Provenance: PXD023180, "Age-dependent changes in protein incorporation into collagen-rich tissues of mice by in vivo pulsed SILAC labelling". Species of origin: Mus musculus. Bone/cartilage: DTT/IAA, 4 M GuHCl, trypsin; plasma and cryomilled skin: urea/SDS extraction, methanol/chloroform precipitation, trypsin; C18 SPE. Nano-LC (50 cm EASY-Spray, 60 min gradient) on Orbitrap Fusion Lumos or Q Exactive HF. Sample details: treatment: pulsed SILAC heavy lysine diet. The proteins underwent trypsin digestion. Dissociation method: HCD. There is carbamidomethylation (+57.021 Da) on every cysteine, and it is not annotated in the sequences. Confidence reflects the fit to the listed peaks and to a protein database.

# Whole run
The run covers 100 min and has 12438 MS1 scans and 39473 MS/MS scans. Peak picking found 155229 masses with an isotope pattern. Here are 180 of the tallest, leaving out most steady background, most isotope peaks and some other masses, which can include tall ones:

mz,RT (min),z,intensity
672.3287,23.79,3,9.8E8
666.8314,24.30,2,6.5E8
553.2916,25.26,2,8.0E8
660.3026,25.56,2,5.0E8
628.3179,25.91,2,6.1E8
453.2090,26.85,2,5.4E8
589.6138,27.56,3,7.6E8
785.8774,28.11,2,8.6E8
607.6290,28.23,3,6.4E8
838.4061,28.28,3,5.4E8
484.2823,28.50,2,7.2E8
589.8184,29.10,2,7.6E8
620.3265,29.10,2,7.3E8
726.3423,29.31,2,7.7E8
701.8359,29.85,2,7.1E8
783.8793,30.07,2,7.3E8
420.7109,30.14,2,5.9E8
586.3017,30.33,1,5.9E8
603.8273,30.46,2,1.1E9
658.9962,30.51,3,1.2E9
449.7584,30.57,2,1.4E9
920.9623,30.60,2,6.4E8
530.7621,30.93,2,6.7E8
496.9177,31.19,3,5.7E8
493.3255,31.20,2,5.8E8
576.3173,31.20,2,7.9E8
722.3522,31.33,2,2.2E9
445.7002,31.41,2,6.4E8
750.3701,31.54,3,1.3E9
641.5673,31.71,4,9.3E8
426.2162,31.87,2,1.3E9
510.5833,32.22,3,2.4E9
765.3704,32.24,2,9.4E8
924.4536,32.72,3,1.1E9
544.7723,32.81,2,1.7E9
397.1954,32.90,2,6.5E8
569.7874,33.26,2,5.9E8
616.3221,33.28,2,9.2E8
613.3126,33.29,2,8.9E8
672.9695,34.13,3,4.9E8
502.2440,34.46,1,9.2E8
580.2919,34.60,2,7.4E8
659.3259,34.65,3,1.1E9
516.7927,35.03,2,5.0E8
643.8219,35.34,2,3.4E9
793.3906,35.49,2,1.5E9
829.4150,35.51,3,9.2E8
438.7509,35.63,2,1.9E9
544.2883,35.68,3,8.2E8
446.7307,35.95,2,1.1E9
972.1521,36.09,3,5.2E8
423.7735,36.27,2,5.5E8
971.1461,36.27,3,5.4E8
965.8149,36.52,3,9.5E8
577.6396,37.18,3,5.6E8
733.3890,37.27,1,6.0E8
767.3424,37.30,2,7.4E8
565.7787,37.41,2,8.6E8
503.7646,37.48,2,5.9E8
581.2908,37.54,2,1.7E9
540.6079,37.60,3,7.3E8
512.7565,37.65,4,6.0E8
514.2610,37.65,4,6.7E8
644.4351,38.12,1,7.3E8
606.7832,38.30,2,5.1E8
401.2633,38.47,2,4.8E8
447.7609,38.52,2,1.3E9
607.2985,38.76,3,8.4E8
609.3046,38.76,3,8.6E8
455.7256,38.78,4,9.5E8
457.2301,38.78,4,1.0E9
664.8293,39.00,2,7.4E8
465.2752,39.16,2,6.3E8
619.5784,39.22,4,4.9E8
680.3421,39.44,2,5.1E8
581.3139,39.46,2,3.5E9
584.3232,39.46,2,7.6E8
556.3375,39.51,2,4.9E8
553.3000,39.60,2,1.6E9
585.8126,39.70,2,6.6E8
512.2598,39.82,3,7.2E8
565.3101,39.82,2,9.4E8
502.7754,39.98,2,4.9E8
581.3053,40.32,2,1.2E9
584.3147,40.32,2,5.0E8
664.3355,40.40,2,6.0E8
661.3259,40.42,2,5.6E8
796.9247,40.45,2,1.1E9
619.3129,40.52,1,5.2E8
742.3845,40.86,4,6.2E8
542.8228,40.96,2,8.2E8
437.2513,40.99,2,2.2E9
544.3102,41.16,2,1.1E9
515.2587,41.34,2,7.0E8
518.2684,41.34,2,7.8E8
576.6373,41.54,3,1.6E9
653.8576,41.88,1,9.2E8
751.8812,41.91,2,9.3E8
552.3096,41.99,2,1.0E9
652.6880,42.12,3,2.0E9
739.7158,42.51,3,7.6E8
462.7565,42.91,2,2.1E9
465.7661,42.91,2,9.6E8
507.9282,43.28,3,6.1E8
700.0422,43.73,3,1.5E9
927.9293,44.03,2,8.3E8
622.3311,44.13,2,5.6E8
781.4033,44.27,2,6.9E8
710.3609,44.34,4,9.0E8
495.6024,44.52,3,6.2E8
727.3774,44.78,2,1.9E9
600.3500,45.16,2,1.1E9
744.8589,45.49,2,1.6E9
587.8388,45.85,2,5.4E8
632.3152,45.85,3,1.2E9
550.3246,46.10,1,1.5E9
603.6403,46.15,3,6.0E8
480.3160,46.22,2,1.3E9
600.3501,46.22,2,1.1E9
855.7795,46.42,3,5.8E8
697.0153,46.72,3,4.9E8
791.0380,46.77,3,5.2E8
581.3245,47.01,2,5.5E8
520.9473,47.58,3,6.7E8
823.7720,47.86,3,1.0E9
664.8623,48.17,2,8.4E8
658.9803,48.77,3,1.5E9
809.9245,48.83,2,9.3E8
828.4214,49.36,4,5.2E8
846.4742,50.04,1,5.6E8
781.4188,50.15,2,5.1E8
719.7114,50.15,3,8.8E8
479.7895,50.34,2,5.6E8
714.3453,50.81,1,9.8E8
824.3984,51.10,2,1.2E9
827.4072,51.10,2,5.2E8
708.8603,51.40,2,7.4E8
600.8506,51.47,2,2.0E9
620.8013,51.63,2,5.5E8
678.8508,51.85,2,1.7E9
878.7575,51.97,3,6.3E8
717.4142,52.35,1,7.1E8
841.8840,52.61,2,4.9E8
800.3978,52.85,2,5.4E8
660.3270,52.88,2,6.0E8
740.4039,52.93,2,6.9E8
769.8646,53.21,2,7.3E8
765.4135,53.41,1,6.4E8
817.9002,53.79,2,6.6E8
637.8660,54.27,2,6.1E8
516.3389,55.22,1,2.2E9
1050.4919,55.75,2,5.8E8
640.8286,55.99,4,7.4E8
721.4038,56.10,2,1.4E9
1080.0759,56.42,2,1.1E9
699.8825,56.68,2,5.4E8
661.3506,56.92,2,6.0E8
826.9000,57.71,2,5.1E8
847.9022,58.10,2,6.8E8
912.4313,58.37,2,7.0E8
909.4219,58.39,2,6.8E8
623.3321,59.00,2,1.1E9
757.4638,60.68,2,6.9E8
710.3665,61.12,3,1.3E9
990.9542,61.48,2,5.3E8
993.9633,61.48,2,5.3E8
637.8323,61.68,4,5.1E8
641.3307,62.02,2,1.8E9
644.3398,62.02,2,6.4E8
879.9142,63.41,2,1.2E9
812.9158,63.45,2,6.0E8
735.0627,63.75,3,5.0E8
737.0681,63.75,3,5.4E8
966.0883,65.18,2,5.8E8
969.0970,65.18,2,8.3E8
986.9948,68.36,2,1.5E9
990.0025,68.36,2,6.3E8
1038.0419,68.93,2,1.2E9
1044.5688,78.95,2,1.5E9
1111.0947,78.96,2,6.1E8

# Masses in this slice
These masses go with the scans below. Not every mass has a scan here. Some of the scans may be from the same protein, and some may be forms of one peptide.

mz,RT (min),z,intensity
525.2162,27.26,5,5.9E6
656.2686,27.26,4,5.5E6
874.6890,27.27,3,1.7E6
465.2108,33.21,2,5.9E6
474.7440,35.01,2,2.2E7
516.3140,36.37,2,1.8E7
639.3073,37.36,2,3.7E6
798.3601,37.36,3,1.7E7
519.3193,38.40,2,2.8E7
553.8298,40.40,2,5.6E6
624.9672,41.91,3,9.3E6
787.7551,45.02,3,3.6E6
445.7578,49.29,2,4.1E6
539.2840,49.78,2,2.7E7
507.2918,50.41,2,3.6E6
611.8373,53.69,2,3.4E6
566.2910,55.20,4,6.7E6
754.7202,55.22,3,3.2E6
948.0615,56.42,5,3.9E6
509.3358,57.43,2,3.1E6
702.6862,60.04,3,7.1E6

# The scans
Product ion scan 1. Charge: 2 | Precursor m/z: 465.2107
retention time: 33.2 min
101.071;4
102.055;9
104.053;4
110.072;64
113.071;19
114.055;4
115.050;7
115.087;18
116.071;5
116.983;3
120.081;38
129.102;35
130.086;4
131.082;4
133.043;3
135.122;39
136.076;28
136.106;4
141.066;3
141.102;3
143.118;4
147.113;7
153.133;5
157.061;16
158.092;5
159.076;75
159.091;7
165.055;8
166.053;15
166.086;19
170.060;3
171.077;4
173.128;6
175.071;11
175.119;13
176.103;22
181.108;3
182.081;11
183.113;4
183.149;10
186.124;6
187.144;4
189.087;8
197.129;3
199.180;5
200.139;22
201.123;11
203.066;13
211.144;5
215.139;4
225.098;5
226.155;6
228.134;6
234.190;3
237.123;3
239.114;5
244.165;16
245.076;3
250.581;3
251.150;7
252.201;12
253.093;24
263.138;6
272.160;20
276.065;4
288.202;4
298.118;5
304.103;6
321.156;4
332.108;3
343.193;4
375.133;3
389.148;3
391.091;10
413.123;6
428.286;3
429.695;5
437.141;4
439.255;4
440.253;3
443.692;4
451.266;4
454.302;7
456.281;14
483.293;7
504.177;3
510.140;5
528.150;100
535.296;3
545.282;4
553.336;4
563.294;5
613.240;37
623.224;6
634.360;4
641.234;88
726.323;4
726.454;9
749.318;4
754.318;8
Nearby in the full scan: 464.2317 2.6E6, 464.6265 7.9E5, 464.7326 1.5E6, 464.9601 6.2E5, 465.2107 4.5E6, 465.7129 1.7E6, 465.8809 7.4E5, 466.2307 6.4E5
ID: none found

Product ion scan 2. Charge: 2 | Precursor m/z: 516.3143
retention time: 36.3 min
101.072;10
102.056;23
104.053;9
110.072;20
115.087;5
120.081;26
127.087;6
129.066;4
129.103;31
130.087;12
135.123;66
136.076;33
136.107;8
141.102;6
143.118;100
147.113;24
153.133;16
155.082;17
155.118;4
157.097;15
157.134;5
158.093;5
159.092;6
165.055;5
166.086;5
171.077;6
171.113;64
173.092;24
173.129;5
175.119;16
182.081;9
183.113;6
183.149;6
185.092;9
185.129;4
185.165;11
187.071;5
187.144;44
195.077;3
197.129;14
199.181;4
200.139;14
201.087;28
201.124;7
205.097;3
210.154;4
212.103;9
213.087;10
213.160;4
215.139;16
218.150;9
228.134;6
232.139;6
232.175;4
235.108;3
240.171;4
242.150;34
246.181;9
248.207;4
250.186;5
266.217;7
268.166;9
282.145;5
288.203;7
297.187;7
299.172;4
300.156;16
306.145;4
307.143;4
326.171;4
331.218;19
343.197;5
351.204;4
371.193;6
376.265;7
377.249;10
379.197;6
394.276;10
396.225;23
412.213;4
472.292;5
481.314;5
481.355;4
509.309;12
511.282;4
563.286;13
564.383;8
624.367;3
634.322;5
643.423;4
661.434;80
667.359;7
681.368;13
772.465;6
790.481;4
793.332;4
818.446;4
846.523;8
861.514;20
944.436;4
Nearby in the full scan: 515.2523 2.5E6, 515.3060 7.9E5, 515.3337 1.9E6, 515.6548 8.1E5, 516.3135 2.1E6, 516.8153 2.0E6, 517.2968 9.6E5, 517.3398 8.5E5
ID: AVAEPGIQLK(+6)
P(correct): 0.99
Also possible: nothing close
Fragment matches: imm(Q) (101.072); imm(E) (102.056); y1-H2O (135.123); y1-NH3 (136.107); a2 (143.118); y1 (153.133); b2 (171.113); b3 (242.150); y2-H2O (248.207); y2 (266.217); internal-PGI (268.166); internal-VAE-H2O (282.145); internal-GIQ (299.172); internal-VAE (300.156); y6++ (331.218); a4 (343.197); b4 (371.193); y3-H2O (376.265); y3-NH3 (377.249); y3 (394.276); internal-PGIQ (396.225); internal-PGIQL (509.309); y5 (564.383); y6 (661.434); y7-H2O (772.465); y7 (790.481); y8 (861.514)

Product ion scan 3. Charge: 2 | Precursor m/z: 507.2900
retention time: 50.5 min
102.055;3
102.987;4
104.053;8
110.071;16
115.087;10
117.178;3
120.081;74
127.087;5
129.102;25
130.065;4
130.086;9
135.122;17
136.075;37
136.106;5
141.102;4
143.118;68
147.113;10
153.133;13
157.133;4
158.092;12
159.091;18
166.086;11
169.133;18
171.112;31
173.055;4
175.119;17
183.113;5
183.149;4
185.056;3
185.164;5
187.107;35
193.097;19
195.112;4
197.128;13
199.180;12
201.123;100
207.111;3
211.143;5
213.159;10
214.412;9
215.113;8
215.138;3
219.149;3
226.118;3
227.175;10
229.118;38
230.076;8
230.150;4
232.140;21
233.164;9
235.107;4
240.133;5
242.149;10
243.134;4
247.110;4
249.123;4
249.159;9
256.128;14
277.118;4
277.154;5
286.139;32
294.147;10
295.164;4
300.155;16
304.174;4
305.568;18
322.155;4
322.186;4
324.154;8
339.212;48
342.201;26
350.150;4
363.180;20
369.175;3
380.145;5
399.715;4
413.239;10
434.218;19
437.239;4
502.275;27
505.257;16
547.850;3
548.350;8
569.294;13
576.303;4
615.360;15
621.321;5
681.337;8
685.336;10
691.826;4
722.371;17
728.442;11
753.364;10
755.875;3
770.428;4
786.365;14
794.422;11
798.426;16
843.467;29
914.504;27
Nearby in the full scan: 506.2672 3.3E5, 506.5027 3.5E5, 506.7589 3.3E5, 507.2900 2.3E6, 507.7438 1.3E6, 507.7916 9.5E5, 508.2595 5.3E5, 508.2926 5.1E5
ID: VADLLYWK(+6)
P(correct): 0.99
Also possible: nothing close
Fragment matches: y1-H2O (135.122); imm(Y) (136.075); y1-NH3 (136.106); a2 (143.118); y1 (153.133); imm(W) (159.091); b2 (171.112); b3 (286.139); internal-ADL (300.155); y2-NH3 (322.186); y2 (339.212); internal-DLL (342.201); internal-ADLL (413.239); y3 (502.275); y4 (615.360); y5 (728.442); y6 (843.467); y7 (914.504)

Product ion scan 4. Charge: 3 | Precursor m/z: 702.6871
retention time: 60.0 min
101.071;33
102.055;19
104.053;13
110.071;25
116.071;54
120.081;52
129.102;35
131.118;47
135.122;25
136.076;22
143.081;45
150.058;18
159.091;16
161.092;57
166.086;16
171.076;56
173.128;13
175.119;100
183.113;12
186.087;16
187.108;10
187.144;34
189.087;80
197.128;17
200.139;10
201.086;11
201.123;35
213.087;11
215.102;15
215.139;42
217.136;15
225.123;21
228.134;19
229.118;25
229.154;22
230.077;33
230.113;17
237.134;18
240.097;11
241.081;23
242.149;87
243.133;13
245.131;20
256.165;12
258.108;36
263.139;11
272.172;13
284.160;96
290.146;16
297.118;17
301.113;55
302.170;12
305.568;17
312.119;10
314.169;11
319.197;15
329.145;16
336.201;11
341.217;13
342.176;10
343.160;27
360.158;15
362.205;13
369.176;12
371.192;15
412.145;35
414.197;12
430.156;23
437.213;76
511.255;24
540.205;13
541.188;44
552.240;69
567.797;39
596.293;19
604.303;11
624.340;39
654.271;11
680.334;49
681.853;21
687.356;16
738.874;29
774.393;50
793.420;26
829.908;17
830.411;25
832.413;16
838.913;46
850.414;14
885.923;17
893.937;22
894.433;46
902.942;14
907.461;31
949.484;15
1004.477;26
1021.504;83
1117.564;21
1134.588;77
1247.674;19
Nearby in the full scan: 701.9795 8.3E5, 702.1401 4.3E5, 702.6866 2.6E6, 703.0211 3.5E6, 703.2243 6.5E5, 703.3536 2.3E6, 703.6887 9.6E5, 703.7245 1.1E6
ID: STLQEANDILNNLKDFDR
P(correct): 0.99
Also possible: nothing close
Fragment matches: imm(Q) (101.071); imm(E) (102.055); imm(F) (120.081); a2 (161.092); b2-H2O (171.076); y1 (175.119); internal-AN (186.087); internal-TL-CO (187.144); b2 (189.087); internal-TL-H2O (197.128); internal-LN-CO (200.139); internal-EA (201.086); internal-DI-CO (201.123); internal-TL (215.139); internal-LN (228.134); internal-DI (229.118); internal-ND (230.077); internal-QE-CO (230.113); internal-QE-H2O (240.097); internal-LQ (242.149); internal-QE (258.108); b3-H2O (284.160); y2 (290.146); internal-AND (301.113); b3 (302.170); internal-QEA (329.145); internal-ILN (341.217); internal-LNN (342.176); internal-NDI (343.160); internal-LQE (371.192); internal-ANDI (414.197); internal-EAND (430.156); y3 (437.213); y8++ (511.255); y4 (552.240); y9++ (567.797); y10++ (624.340); y5 (680.334); y11++ (681.853); y12++ (738.874); y13++ (774.393); y6 (793.420); y14-H2O++ (829.908); y14-H2O++ isotope (830.411); y14++ (838.913); y15-H2O++ (893.937); y15-NH3++ (894.433); y15++ (902.942); y7 (907.461); y8-NH3 (1004.477); y8 (1021.504); y9-NH3 (1117.564); y9 (1134.588); y10 (1247.674)

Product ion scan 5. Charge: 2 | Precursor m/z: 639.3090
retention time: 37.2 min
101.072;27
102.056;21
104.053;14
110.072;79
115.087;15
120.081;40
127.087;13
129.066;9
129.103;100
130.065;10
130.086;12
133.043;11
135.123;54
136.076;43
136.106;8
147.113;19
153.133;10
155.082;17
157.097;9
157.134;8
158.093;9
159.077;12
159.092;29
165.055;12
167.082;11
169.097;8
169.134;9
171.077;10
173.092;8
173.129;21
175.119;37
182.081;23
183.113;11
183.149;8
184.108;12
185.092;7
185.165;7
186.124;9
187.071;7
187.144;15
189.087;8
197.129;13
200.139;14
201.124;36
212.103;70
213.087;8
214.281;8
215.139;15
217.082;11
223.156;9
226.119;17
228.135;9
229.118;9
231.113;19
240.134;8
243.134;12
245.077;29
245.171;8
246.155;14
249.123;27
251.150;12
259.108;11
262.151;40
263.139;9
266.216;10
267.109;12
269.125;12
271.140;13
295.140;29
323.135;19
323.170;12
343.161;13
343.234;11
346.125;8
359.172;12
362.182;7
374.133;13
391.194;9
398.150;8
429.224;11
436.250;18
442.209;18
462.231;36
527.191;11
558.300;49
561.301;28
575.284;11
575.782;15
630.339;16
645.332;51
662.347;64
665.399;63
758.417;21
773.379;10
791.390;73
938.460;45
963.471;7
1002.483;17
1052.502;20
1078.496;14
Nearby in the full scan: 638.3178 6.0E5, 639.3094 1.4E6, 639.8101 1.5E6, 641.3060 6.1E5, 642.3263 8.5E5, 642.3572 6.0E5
ID: AGPNFETVAESR
P(correct): 0.99
Also possible: nothing close
Fragment matches: a2 (101.072); imm(E) (102.056); imm(F) (120.081); b2 (129.066); y1-NH3 (158.093); y1 (175.119); b3 (226.119); y2 (262.151); internal-GPN (269.125); b4-NH3 (323.135); internal-PNF (359.172); y3 (391.194); y4 (462.231); y5 (561.301); y10++ (575.284); y10++ isotope (575.782); y6 (662.347); y7-H2O (773.379); y7 (791.390); y8 (938.460); y9 (1052.502)

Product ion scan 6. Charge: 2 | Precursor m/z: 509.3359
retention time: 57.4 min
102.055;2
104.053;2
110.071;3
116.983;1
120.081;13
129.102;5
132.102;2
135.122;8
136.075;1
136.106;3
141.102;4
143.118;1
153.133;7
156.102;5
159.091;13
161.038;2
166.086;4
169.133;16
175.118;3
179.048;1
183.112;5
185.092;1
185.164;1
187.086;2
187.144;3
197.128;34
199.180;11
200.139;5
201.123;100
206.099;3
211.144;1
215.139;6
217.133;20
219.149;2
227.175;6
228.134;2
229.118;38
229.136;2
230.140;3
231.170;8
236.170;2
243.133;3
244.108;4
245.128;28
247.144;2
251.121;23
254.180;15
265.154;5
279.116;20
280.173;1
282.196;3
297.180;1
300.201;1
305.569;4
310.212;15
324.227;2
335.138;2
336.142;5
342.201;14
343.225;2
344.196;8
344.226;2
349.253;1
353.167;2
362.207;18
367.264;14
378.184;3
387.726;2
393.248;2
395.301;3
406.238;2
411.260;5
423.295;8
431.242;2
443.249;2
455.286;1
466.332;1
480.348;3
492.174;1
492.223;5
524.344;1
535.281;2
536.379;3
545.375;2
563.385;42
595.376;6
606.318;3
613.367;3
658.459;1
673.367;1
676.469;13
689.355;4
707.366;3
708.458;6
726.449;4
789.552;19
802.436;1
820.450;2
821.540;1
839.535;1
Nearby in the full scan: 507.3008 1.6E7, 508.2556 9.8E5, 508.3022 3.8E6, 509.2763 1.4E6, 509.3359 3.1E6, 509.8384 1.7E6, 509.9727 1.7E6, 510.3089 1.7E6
ID: DILLPVITK(+6)
P(correct): 0.99
Also possible: nothing close
Fragment matches: y1-H2O (135.122); y1-NH3 (136.106); y1 (153.133); a2 (201.123); b2 (229.118); y2-H2O (236.170); y2 (254.180); y5++ (282.196); internal-LPV (310.212); internal-LLP (324.227); b3 (342.201); y3-H2O (349.253); y3 (367.264); internal-PVIT (411.260); internal-LLPV (423.295); b4 (455.286); y4 (466.332); y5-H2O (545.375); y5 (563.385); y6-H2O (658.459); y6 (676.469); y7 (789.552)

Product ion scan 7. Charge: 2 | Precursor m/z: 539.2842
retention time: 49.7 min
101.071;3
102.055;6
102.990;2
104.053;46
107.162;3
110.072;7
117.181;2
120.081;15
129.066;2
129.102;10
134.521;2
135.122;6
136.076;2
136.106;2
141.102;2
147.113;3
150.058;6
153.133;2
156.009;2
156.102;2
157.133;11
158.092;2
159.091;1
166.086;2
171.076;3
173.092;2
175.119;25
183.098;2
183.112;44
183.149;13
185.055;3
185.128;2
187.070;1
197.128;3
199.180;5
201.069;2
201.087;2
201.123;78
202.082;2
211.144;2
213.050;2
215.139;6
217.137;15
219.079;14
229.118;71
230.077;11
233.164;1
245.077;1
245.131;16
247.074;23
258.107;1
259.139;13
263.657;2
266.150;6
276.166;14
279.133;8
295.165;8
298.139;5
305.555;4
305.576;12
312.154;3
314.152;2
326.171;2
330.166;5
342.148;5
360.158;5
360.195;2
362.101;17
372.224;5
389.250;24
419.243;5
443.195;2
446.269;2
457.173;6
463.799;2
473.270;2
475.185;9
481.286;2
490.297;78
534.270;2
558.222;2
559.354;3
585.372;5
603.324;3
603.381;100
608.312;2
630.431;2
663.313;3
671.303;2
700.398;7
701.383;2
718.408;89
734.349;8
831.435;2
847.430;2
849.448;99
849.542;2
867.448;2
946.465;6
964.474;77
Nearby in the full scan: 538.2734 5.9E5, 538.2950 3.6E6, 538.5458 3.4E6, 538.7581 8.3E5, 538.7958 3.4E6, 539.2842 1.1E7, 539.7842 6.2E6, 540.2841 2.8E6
ID: LDMDLTLTR
P(correct): 0.99
Also possible: nothing close
Fragment matches: imm(M) (104.053); y1-NH3 (158.092); y1 (175.119); internal-LT-H2O (197.128); a2 (201.123); internal-LT (215.139); internal-DM-CO (219.079); b2 (229.118); internal-DM (247.074); y2-NH3 (259.139); y2 (276.166); internal-DLT-H2O (312.154); internal-DLT (330.166); b3-H2O (342.148); b3 (360.158); internal-DMD (362.101); y3-NH3 (372.224); y3 (389.250); b4-H2O (457.173); y4-NH3 (473.270); b4 (475.185); y4 (490.297); y5-H2O (585.372); y5 (603.381); b6-H2O (671.303); y6-H2O (700.398); y6-NH3 (701.383); y6 (718.408); y7-H2O (831.435); y7 (849.448); y8-H2O (946.465); y8 (964.474)

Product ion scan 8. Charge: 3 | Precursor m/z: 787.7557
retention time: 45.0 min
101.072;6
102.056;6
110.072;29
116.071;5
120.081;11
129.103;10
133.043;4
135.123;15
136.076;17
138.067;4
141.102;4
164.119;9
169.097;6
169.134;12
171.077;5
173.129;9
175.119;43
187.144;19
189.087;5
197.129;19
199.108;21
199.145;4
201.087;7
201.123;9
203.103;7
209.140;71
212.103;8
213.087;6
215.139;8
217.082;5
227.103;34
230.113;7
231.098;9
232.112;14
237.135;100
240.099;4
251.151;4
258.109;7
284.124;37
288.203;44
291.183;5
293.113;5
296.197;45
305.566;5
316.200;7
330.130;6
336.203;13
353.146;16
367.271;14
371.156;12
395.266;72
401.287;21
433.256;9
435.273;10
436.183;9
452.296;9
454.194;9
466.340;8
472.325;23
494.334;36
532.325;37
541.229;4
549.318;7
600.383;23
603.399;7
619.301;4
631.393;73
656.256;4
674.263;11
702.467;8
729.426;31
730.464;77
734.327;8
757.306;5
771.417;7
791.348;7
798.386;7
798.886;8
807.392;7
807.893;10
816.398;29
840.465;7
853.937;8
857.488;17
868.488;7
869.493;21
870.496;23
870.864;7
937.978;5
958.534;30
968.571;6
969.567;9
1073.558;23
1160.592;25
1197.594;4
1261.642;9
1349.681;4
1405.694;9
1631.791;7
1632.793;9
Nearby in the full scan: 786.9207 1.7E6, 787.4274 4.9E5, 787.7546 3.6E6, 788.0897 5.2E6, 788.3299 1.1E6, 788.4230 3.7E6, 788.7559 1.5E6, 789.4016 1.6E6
ID: HVPVVVVPEGSTSDTQEQAILR
P(correct): 0.99
Also possible: nothing close
Fragment matches: imm(Q) (101.072); imm(E) (102.056); imm(H) (110.072); internal-VP-CO (169.134); internal-ST-H2O (171.077); y1 (175.119); internal-ST (189.087); internal-VP (197.129); internal-PE-CO (199.108); internal-VV (199.145); a2 (209.140); internal-TQ-H2O (212.103); internal-DT (217.082); internal-PE (227.103); internal-TQ (230.113); b2 (237.135); internal-QE-H2O (240.099); internal-QE (258.109); internal-PEG (284.124); y2 (288.203); internal-VPV (296.197); b6++ (316.200); internal-PEGS (371.156); internal-VPVV (395.266); y3 (401.287); b4 (433.256); y4 (472.325); internal-PVVVV (494.334); b5 (532.325); y5 (600.383); a6 (603.399); b6 (631.393); a7 (702.467); y6 (729.426); b7 (730.464); y15-H2O++ (807.392); y15-H2O++ isotope (807.893); y15++ (816.398); y7-NH3 (840.465); y7 (857.488); y8 (958.534); y9 (1073.558); y10 (1160.592); y11 (1261.642); y13 (1405.694); y15 (1631.791); y15 isotope (1632.793)

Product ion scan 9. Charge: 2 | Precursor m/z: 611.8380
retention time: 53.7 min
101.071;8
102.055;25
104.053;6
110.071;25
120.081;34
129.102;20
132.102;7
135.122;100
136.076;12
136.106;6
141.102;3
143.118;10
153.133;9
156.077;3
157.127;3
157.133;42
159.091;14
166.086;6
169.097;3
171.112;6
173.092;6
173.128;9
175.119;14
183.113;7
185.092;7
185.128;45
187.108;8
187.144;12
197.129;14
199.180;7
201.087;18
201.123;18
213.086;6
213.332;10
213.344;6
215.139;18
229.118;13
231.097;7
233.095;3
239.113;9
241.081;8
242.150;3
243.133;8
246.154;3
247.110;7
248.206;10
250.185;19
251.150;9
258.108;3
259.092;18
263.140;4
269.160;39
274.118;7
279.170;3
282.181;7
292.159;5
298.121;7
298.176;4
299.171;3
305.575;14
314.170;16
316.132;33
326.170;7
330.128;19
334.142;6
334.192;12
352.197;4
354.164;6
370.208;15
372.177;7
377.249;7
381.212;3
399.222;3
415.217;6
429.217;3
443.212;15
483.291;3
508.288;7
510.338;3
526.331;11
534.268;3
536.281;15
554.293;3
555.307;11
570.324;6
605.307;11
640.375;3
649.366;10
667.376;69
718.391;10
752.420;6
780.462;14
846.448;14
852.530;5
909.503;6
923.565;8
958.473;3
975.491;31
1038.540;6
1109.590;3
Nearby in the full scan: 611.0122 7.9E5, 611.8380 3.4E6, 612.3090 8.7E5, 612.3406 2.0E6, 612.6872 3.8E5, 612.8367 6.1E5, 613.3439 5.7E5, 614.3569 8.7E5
ID: LAEELPSLTHL
P(correct): 0.99
Also possible: nothing close
Fragment matches: imm(E) (102.055); imm(H) (110.071); y1 (132.102); a2 (157.133); b2 (185.128); y2-H2O (251.150); y2 (269.160); internal-LPS (298.176); b3 (314.170); internal-AEE (330.128); y6++ (334.192); y3-H2O (352.197); internal-EEL-H2O (354.164); y3 (370.208); internal-EEL (372.177); internal-PSLT (399.222); a4 (415.217); b4 (443.212); y4 (483.291); internal-PSLTH (536.281); y5 (570.324); y6-H2O (649.366); y6 (667.376); y7 (780.462); y8 (909.503); y9 (1038.540); y10 (1109.590)

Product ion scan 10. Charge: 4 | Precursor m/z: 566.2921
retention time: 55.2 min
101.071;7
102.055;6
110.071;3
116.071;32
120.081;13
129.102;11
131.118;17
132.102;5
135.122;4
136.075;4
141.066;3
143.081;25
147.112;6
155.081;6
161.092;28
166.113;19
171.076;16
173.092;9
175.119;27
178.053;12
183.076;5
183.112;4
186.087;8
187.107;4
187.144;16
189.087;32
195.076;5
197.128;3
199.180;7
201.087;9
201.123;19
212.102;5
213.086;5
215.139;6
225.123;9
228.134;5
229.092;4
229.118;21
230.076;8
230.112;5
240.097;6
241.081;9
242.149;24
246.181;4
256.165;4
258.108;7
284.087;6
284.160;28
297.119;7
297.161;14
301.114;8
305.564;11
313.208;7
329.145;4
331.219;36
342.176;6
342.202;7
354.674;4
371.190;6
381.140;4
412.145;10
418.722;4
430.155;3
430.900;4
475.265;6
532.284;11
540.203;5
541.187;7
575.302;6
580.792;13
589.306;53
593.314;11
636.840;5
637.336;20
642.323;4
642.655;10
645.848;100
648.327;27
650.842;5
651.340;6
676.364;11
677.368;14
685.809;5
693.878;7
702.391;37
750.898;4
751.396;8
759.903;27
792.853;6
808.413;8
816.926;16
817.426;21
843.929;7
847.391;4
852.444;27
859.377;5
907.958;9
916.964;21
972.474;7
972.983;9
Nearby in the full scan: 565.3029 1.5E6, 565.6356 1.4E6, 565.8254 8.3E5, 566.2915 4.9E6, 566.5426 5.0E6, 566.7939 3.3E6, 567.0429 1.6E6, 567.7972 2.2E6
Against scan 4, the neutral mass is about 156.10 Da heavier. The peaks in common include scan 4's b2 and y1. Moved by the same mass, divided by the ion's charge: scan 4's y3 to 593.314 (y4 here), y8++ to 589.306 (y9++ here), y9++ to 645.848 (y10++ here), y10++ to 702.391 (y11++ here), y11++ to 759.903 (y12++ here).
ID: STLQEANDILNNLKDFDRR
P(correct): 0.99
Also possible: nothing close
Fragment matches: imm(Q) (101.071); imm(E) (102.055); imm(F) (120.081); a2 (161.092); y2++ (166.113); b2-H2O (171.076); internal-EA-CO (173.092); y1 (175.119); internal-EA-H2O (183.076); internal-AN (186.087); internal-TL-CO (187.144); b2 (189.087); internal-TL-H2O (197.128); internal-EA (201.087); internal-DI-CO (201.123); internal-TL (215.139); internal-LN (228.134); internal-NN (229.092); internal-DI (229.118); internal-ND (230.076); internal-QE-CO (230.112); internal-QE-H2O (240.097); internal-LQ (242.149); internal-QE (258.108); b3-H2O (284.160); y4++ (297.161); internal-AND (301.114); y2-H2O (313.208); internal-QEA (329.145); y2 (331.219); internal-LNN (342.176); internal-DIL (342.202); y5++ (354.674); internal-LQE (371.190); y6++ (418.722); internal-EAND (430.155); y10+++ (430.900); y7++ (475.265); y8++ (532.284); y4-H2O (575.302); y9-NH3++ (580.792); y9++ (589.306); y4 (593.314); y10-H2O++ (636.840); y10-NH3++ (637.336); y10++ (645.848); y11-NH3++ (693.878); y11++ (702.391); y12-H2O++ (750.898); y12-NH3++ (751.396); y12++ (759.903); y13-NH3++ (808.413); y13++ (816.926); y13++ isotope (817.426); y14-NH3++ (843.929); y14++ (852.444); b8 (859.377); y15-H2O++ (907.958); y15++ (916.964)

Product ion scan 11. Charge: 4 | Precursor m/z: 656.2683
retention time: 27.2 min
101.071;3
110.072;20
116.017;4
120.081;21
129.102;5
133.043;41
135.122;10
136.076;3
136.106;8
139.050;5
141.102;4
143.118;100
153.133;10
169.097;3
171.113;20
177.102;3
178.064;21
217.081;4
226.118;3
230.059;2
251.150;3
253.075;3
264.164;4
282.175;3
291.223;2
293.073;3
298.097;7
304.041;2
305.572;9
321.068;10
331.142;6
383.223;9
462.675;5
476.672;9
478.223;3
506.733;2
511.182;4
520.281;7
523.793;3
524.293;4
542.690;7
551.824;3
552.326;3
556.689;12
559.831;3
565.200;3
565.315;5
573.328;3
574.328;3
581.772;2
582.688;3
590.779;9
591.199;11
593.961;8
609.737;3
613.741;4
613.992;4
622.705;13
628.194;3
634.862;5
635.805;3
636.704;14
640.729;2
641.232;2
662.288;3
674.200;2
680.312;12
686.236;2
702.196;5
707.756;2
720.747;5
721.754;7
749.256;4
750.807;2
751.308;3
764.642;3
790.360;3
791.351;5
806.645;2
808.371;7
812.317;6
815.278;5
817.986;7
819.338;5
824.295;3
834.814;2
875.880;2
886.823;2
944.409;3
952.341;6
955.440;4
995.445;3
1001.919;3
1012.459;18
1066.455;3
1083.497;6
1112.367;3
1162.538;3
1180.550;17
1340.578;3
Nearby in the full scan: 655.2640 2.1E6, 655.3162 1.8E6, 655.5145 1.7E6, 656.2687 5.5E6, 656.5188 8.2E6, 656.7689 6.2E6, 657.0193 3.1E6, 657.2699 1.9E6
ID: AVCCEDHIHCCPAGFQCHTEK(+6)
P(correct): 0.99
Also possible: nothing close
Fragment matches: imm(Q) (101.071); imm(H) (110.072); imm(F) (120.081); imm(C(cam)) (133.043); y1-H2O (135.122); y1-NH3 (136.106); internal-PA-CO (141.102); a2 (143.118); y1 (153.133); internal-PA (169.097); b2 (171.113); internal-PAG (226.118); internal-HI (251.150); y2-H2O (264.164); y2 (282.175); internal-CC-CO (293.073); internal-HC (298.097); internal-CC (321.068); b3 (331.142); y3 (383.223); y7++ (478.223); y8++ (506.733); y4 (520.281); y10-H2O++ (581.772); y10++ (590.779); y19++++ (613.741); y19++++ isotope (613.992); y5 (680.312); b11++ (721.754); y12++ (750.807); y12++ isotope (751.308); y18+++ (764.642); y6-H2O (790.360); y6-NH3 (791.351); y6 (808.371); y19+++ (817.986); y13++ (819.338); y14++ (875.880); y15++ (944.409); y7 (955.440); y16++ (1001.919); y8 (1012.459); y9 (1083.497); y10-H2O (1162.538); y10 (1180.550); y11 (1340.578)

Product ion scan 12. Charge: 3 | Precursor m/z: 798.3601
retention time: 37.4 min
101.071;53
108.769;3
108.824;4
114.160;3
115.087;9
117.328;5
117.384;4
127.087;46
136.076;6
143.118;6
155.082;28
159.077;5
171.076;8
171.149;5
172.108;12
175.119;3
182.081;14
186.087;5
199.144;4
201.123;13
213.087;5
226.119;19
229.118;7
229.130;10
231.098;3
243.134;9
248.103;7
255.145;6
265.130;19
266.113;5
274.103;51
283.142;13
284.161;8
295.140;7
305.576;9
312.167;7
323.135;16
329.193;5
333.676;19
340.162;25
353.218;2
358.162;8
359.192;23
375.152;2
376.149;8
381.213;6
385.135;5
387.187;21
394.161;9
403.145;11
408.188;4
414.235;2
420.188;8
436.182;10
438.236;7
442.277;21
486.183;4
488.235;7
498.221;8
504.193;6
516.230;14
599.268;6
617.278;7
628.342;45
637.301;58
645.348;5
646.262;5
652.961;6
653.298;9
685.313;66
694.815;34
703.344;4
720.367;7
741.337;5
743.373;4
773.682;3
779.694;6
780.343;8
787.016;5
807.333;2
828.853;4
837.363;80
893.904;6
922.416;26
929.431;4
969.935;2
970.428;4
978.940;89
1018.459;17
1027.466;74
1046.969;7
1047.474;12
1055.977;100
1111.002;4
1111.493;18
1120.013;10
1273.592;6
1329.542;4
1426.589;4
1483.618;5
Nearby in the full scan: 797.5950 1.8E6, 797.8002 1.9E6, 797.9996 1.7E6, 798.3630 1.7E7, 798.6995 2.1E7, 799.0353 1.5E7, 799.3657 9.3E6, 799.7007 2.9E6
ID: GPQGPP(ox)GLP(ox)GDDGMRGEDGEIGPR
P(correct): 0.75
Also possible: nothing close
Fragment matches: imm(Q) (101.071); a2 (127.087); b2 (155.082); internal-P(ox)G (171.076); y1 (175.119); internal-QG (186.087); internal-PQ (226.119); internal-EI (243.134); a3 (255.145); b3-H2O (265.130); b3-NH3 (266.113); b3 (283.142); internal-P(ox)GL (284.161); y3-NH3 (312.167); b4-NH3 (323.135); y3 (329.193); b4 (340.162); internal-PP(ox)GL (381.213); b5-NH3 (420.188); y4 (442.277); y6 (628.342); y12++ (637.301); y13++ (694.815); b8-NH3 (703.344); b8 (720.367); y7 (743.373); y16-NH3++ (828.853); y16++ (837.363); y17++ (893.904); y18++ (922.416); y9 (929.431); y19-H2O++ (969.935); y19-NH3++ (970.428); y19++ (978.940); y20-H2O++ (1018.459); y20++ (1027.466); y21-H2O++ (1046.969); y21-H2O++ isotope (1047.474); y21++ (1055.977); y22-H2O++ (1111.002); y22-NH3++ (1111.493); y22++ (1120.013); y12 (1273.592)

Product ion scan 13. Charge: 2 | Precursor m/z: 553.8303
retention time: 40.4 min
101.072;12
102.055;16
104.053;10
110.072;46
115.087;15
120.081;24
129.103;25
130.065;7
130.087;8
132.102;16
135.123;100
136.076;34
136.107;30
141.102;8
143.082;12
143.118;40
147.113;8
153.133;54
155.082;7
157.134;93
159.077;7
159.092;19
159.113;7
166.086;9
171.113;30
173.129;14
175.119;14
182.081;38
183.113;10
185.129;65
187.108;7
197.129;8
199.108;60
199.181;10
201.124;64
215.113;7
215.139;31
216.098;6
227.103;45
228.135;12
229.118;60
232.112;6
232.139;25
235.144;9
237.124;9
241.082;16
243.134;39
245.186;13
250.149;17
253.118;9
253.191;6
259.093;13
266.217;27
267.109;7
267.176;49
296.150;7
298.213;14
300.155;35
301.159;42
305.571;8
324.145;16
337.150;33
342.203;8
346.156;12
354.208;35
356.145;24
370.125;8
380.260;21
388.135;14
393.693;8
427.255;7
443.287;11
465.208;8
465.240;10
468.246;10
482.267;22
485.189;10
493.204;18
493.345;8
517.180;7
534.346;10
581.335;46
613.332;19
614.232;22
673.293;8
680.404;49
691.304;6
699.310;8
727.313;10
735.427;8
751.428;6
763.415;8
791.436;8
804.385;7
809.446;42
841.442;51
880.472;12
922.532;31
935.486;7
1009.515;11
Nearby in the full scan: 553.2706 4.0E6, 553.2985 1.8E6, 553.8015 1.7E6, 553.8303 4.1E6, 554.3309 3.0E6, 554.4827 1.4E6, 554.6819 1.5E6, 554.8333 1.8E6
ID: ALLEVVQSGGK(+6)
P(correct): 0.99
Also possible: nothing close
Fragment matches: imm(Q) (101.072); imm(E) (102.055); y1-H2O (135.123); y1-NH3 (136.107); y1 (153.133); a2 (157.134); b2 (185.129); y3-NH3 (250.149); y3 (267.176); b3 (298.213); internal-LEV (342.203); y4 (354.208); b4 (427.255); y5-NH3 (465.240); y5 (482.267); y6 (581.335); y7 (680.404); y8-H2O (791.436); y8 (809.446); b9-NH3 (880.472); y9 (922.532)

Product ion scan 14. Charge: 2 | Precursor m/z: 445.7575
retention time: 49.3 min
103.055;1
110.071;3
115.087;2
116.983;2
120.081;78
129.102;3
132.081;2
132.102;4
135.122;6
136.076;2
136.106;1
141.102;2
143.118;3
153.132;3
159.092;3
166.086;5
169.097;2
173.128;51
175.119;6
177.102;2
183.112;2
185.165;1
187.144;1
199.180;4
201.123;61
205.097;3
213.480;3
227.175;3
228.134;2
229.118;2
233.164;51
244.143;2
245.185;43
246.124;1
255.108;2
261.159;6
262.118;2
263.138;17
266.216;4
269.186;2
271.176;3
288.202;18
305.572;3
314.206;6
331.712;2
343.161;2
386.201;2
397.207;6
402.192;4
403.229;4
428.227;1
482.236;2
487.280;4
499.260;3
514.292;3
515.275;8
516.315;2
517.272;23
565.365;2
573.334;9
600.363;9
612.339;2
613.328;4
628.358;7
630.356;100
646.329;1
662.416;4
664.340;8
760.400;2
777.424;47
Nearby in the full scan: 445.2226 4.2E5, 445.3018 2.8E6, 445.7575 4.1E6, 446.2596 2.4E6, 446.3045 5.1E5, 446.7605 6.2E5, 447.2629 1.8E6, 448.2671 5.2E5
ID: IFGGLDRL
P(correct): 0.99
Also possible: nothing close
Fragment matches: imm(F) (120.081); y1 (132.102); internal-FG-CO (177.102); internal-LD-CO (201.123); internal-FG (205.097); internal-GGL (228.134); internal-LD (229.118); a2 (233.164); b2 (261.159); internal-FGG (262.118); y2-NH3 (271.176); y2 (288.202); internal-GGLD (343.161); y3-NH3 (386.201); y3 (403.229); y4 (516.315); y5 (573.334); y6-H2O (612.339); y6-NH3 (613.328); y6 (630.356); y7-NH3 (760.400); y7 (777.424)

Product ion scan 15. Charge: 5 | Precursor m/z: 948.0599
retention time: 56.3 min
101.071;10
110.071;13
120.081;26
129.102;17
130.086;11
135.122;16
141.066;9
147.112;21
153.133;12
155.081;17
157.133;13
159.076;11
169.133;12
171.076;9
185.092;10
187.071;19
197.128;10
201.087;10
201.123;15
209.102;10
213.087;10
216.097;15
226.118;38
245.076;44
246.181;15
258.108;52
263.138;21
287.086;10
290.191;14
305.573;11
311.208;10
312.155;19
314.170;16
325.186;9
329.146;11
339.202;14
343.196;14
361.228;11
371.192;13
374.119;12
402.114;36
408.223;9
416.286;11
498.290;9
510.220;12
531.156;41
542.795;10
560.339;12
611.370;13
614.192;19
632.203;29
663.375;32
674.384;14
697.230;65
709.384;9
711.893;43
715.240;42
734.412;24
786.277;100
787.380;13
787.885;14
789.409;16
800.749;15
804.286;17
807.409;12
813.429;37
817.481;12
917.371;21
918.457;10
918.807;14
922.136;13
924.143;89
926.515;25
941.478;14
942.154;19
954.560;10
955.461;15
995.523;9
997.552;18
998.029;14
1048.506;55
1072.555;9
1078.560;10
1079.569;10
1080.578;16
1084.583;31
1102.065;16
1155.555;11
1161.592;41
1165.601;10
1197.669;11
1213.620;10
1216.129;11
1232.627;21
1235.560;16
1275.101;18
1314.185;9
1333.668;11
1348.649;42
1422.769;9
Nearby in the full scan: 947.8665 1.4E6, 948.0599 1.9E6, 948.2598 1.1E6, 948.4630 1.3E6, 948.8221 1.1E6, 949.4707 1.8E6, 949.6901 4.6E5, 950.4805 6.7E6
ID: no peptide assigned

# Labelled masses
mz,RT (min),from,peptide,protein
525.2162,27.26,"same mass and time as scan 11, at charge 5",AVCCEDHIHCCPAGFQCHTEK(+6),Grn
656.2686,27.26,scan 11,AVCCEDHIHCCPAGFQCHTEK(+6),Grn
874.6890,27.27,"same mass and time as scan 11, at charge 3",AVCCEDHIHCCPAGFQCHTEK(+6),Grn
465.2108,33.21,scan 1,unassigned,-
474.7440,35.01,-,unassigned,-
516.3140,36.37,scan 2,AVAEPGIQLK(+6),Comp (or a close relative)
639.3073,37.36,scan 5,AGPNFETVAESR,Pnp
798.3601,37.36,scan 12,GPQGPP(ox)GLP(ox)GDDGMRGEDGEIGPR (uncertain),"Col11a1, if the peptide is right"
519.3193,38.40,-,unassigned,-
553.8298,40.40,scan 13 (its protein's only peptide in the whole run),ALLEVVQSGGK(+6),Psma8 (or a close relative) (rests on one peptide)
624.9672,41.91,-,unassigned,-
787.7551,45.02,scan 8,HVPVVVVPEGSTSDTQEQAILR,Rpn2
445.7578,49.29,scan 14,IFGGLDRL,Anp32b
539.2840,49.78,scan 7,LDMDLTLTR,Rtn2
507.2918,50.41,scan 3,VADLLYWK(+6),Rtn2
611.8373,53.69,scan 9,LAEELPSLTHL,Anp32b
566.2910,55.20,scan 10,STLQEANDILNNLKDFDRR,Lamc1
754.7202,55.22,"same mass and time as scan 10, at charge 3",STLQEANDILNNLKDFDRR,Lamc1
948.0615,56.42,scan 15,unassigned,-
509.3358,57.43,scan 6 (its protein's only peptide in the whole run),DILLPVITK(+6),Dock2 (rests on one peptide)
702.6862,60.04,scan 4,STLQEANDILNNLKDFDR,Lamc1

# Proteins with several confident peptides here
- Scans 3 and 7: 2 peptides of Reticulon-2 (Rtn2, O70622). These scans cover residues 272-279 and 344-352 of its 471 residues.
- Scans 4 and 10: 2 peptides of Laminin subunit gamma-1 (Lamc1, P02468). These scans cover residues 1356-1374 of its 1607 residues.
- Scans 9 and 14: 2 peptides of Acidic leucine-rich nuclear phosphoprotein 32 family member B (Anp32b, Q9EST5). These scans cover residues 76-93 of its 272 residues.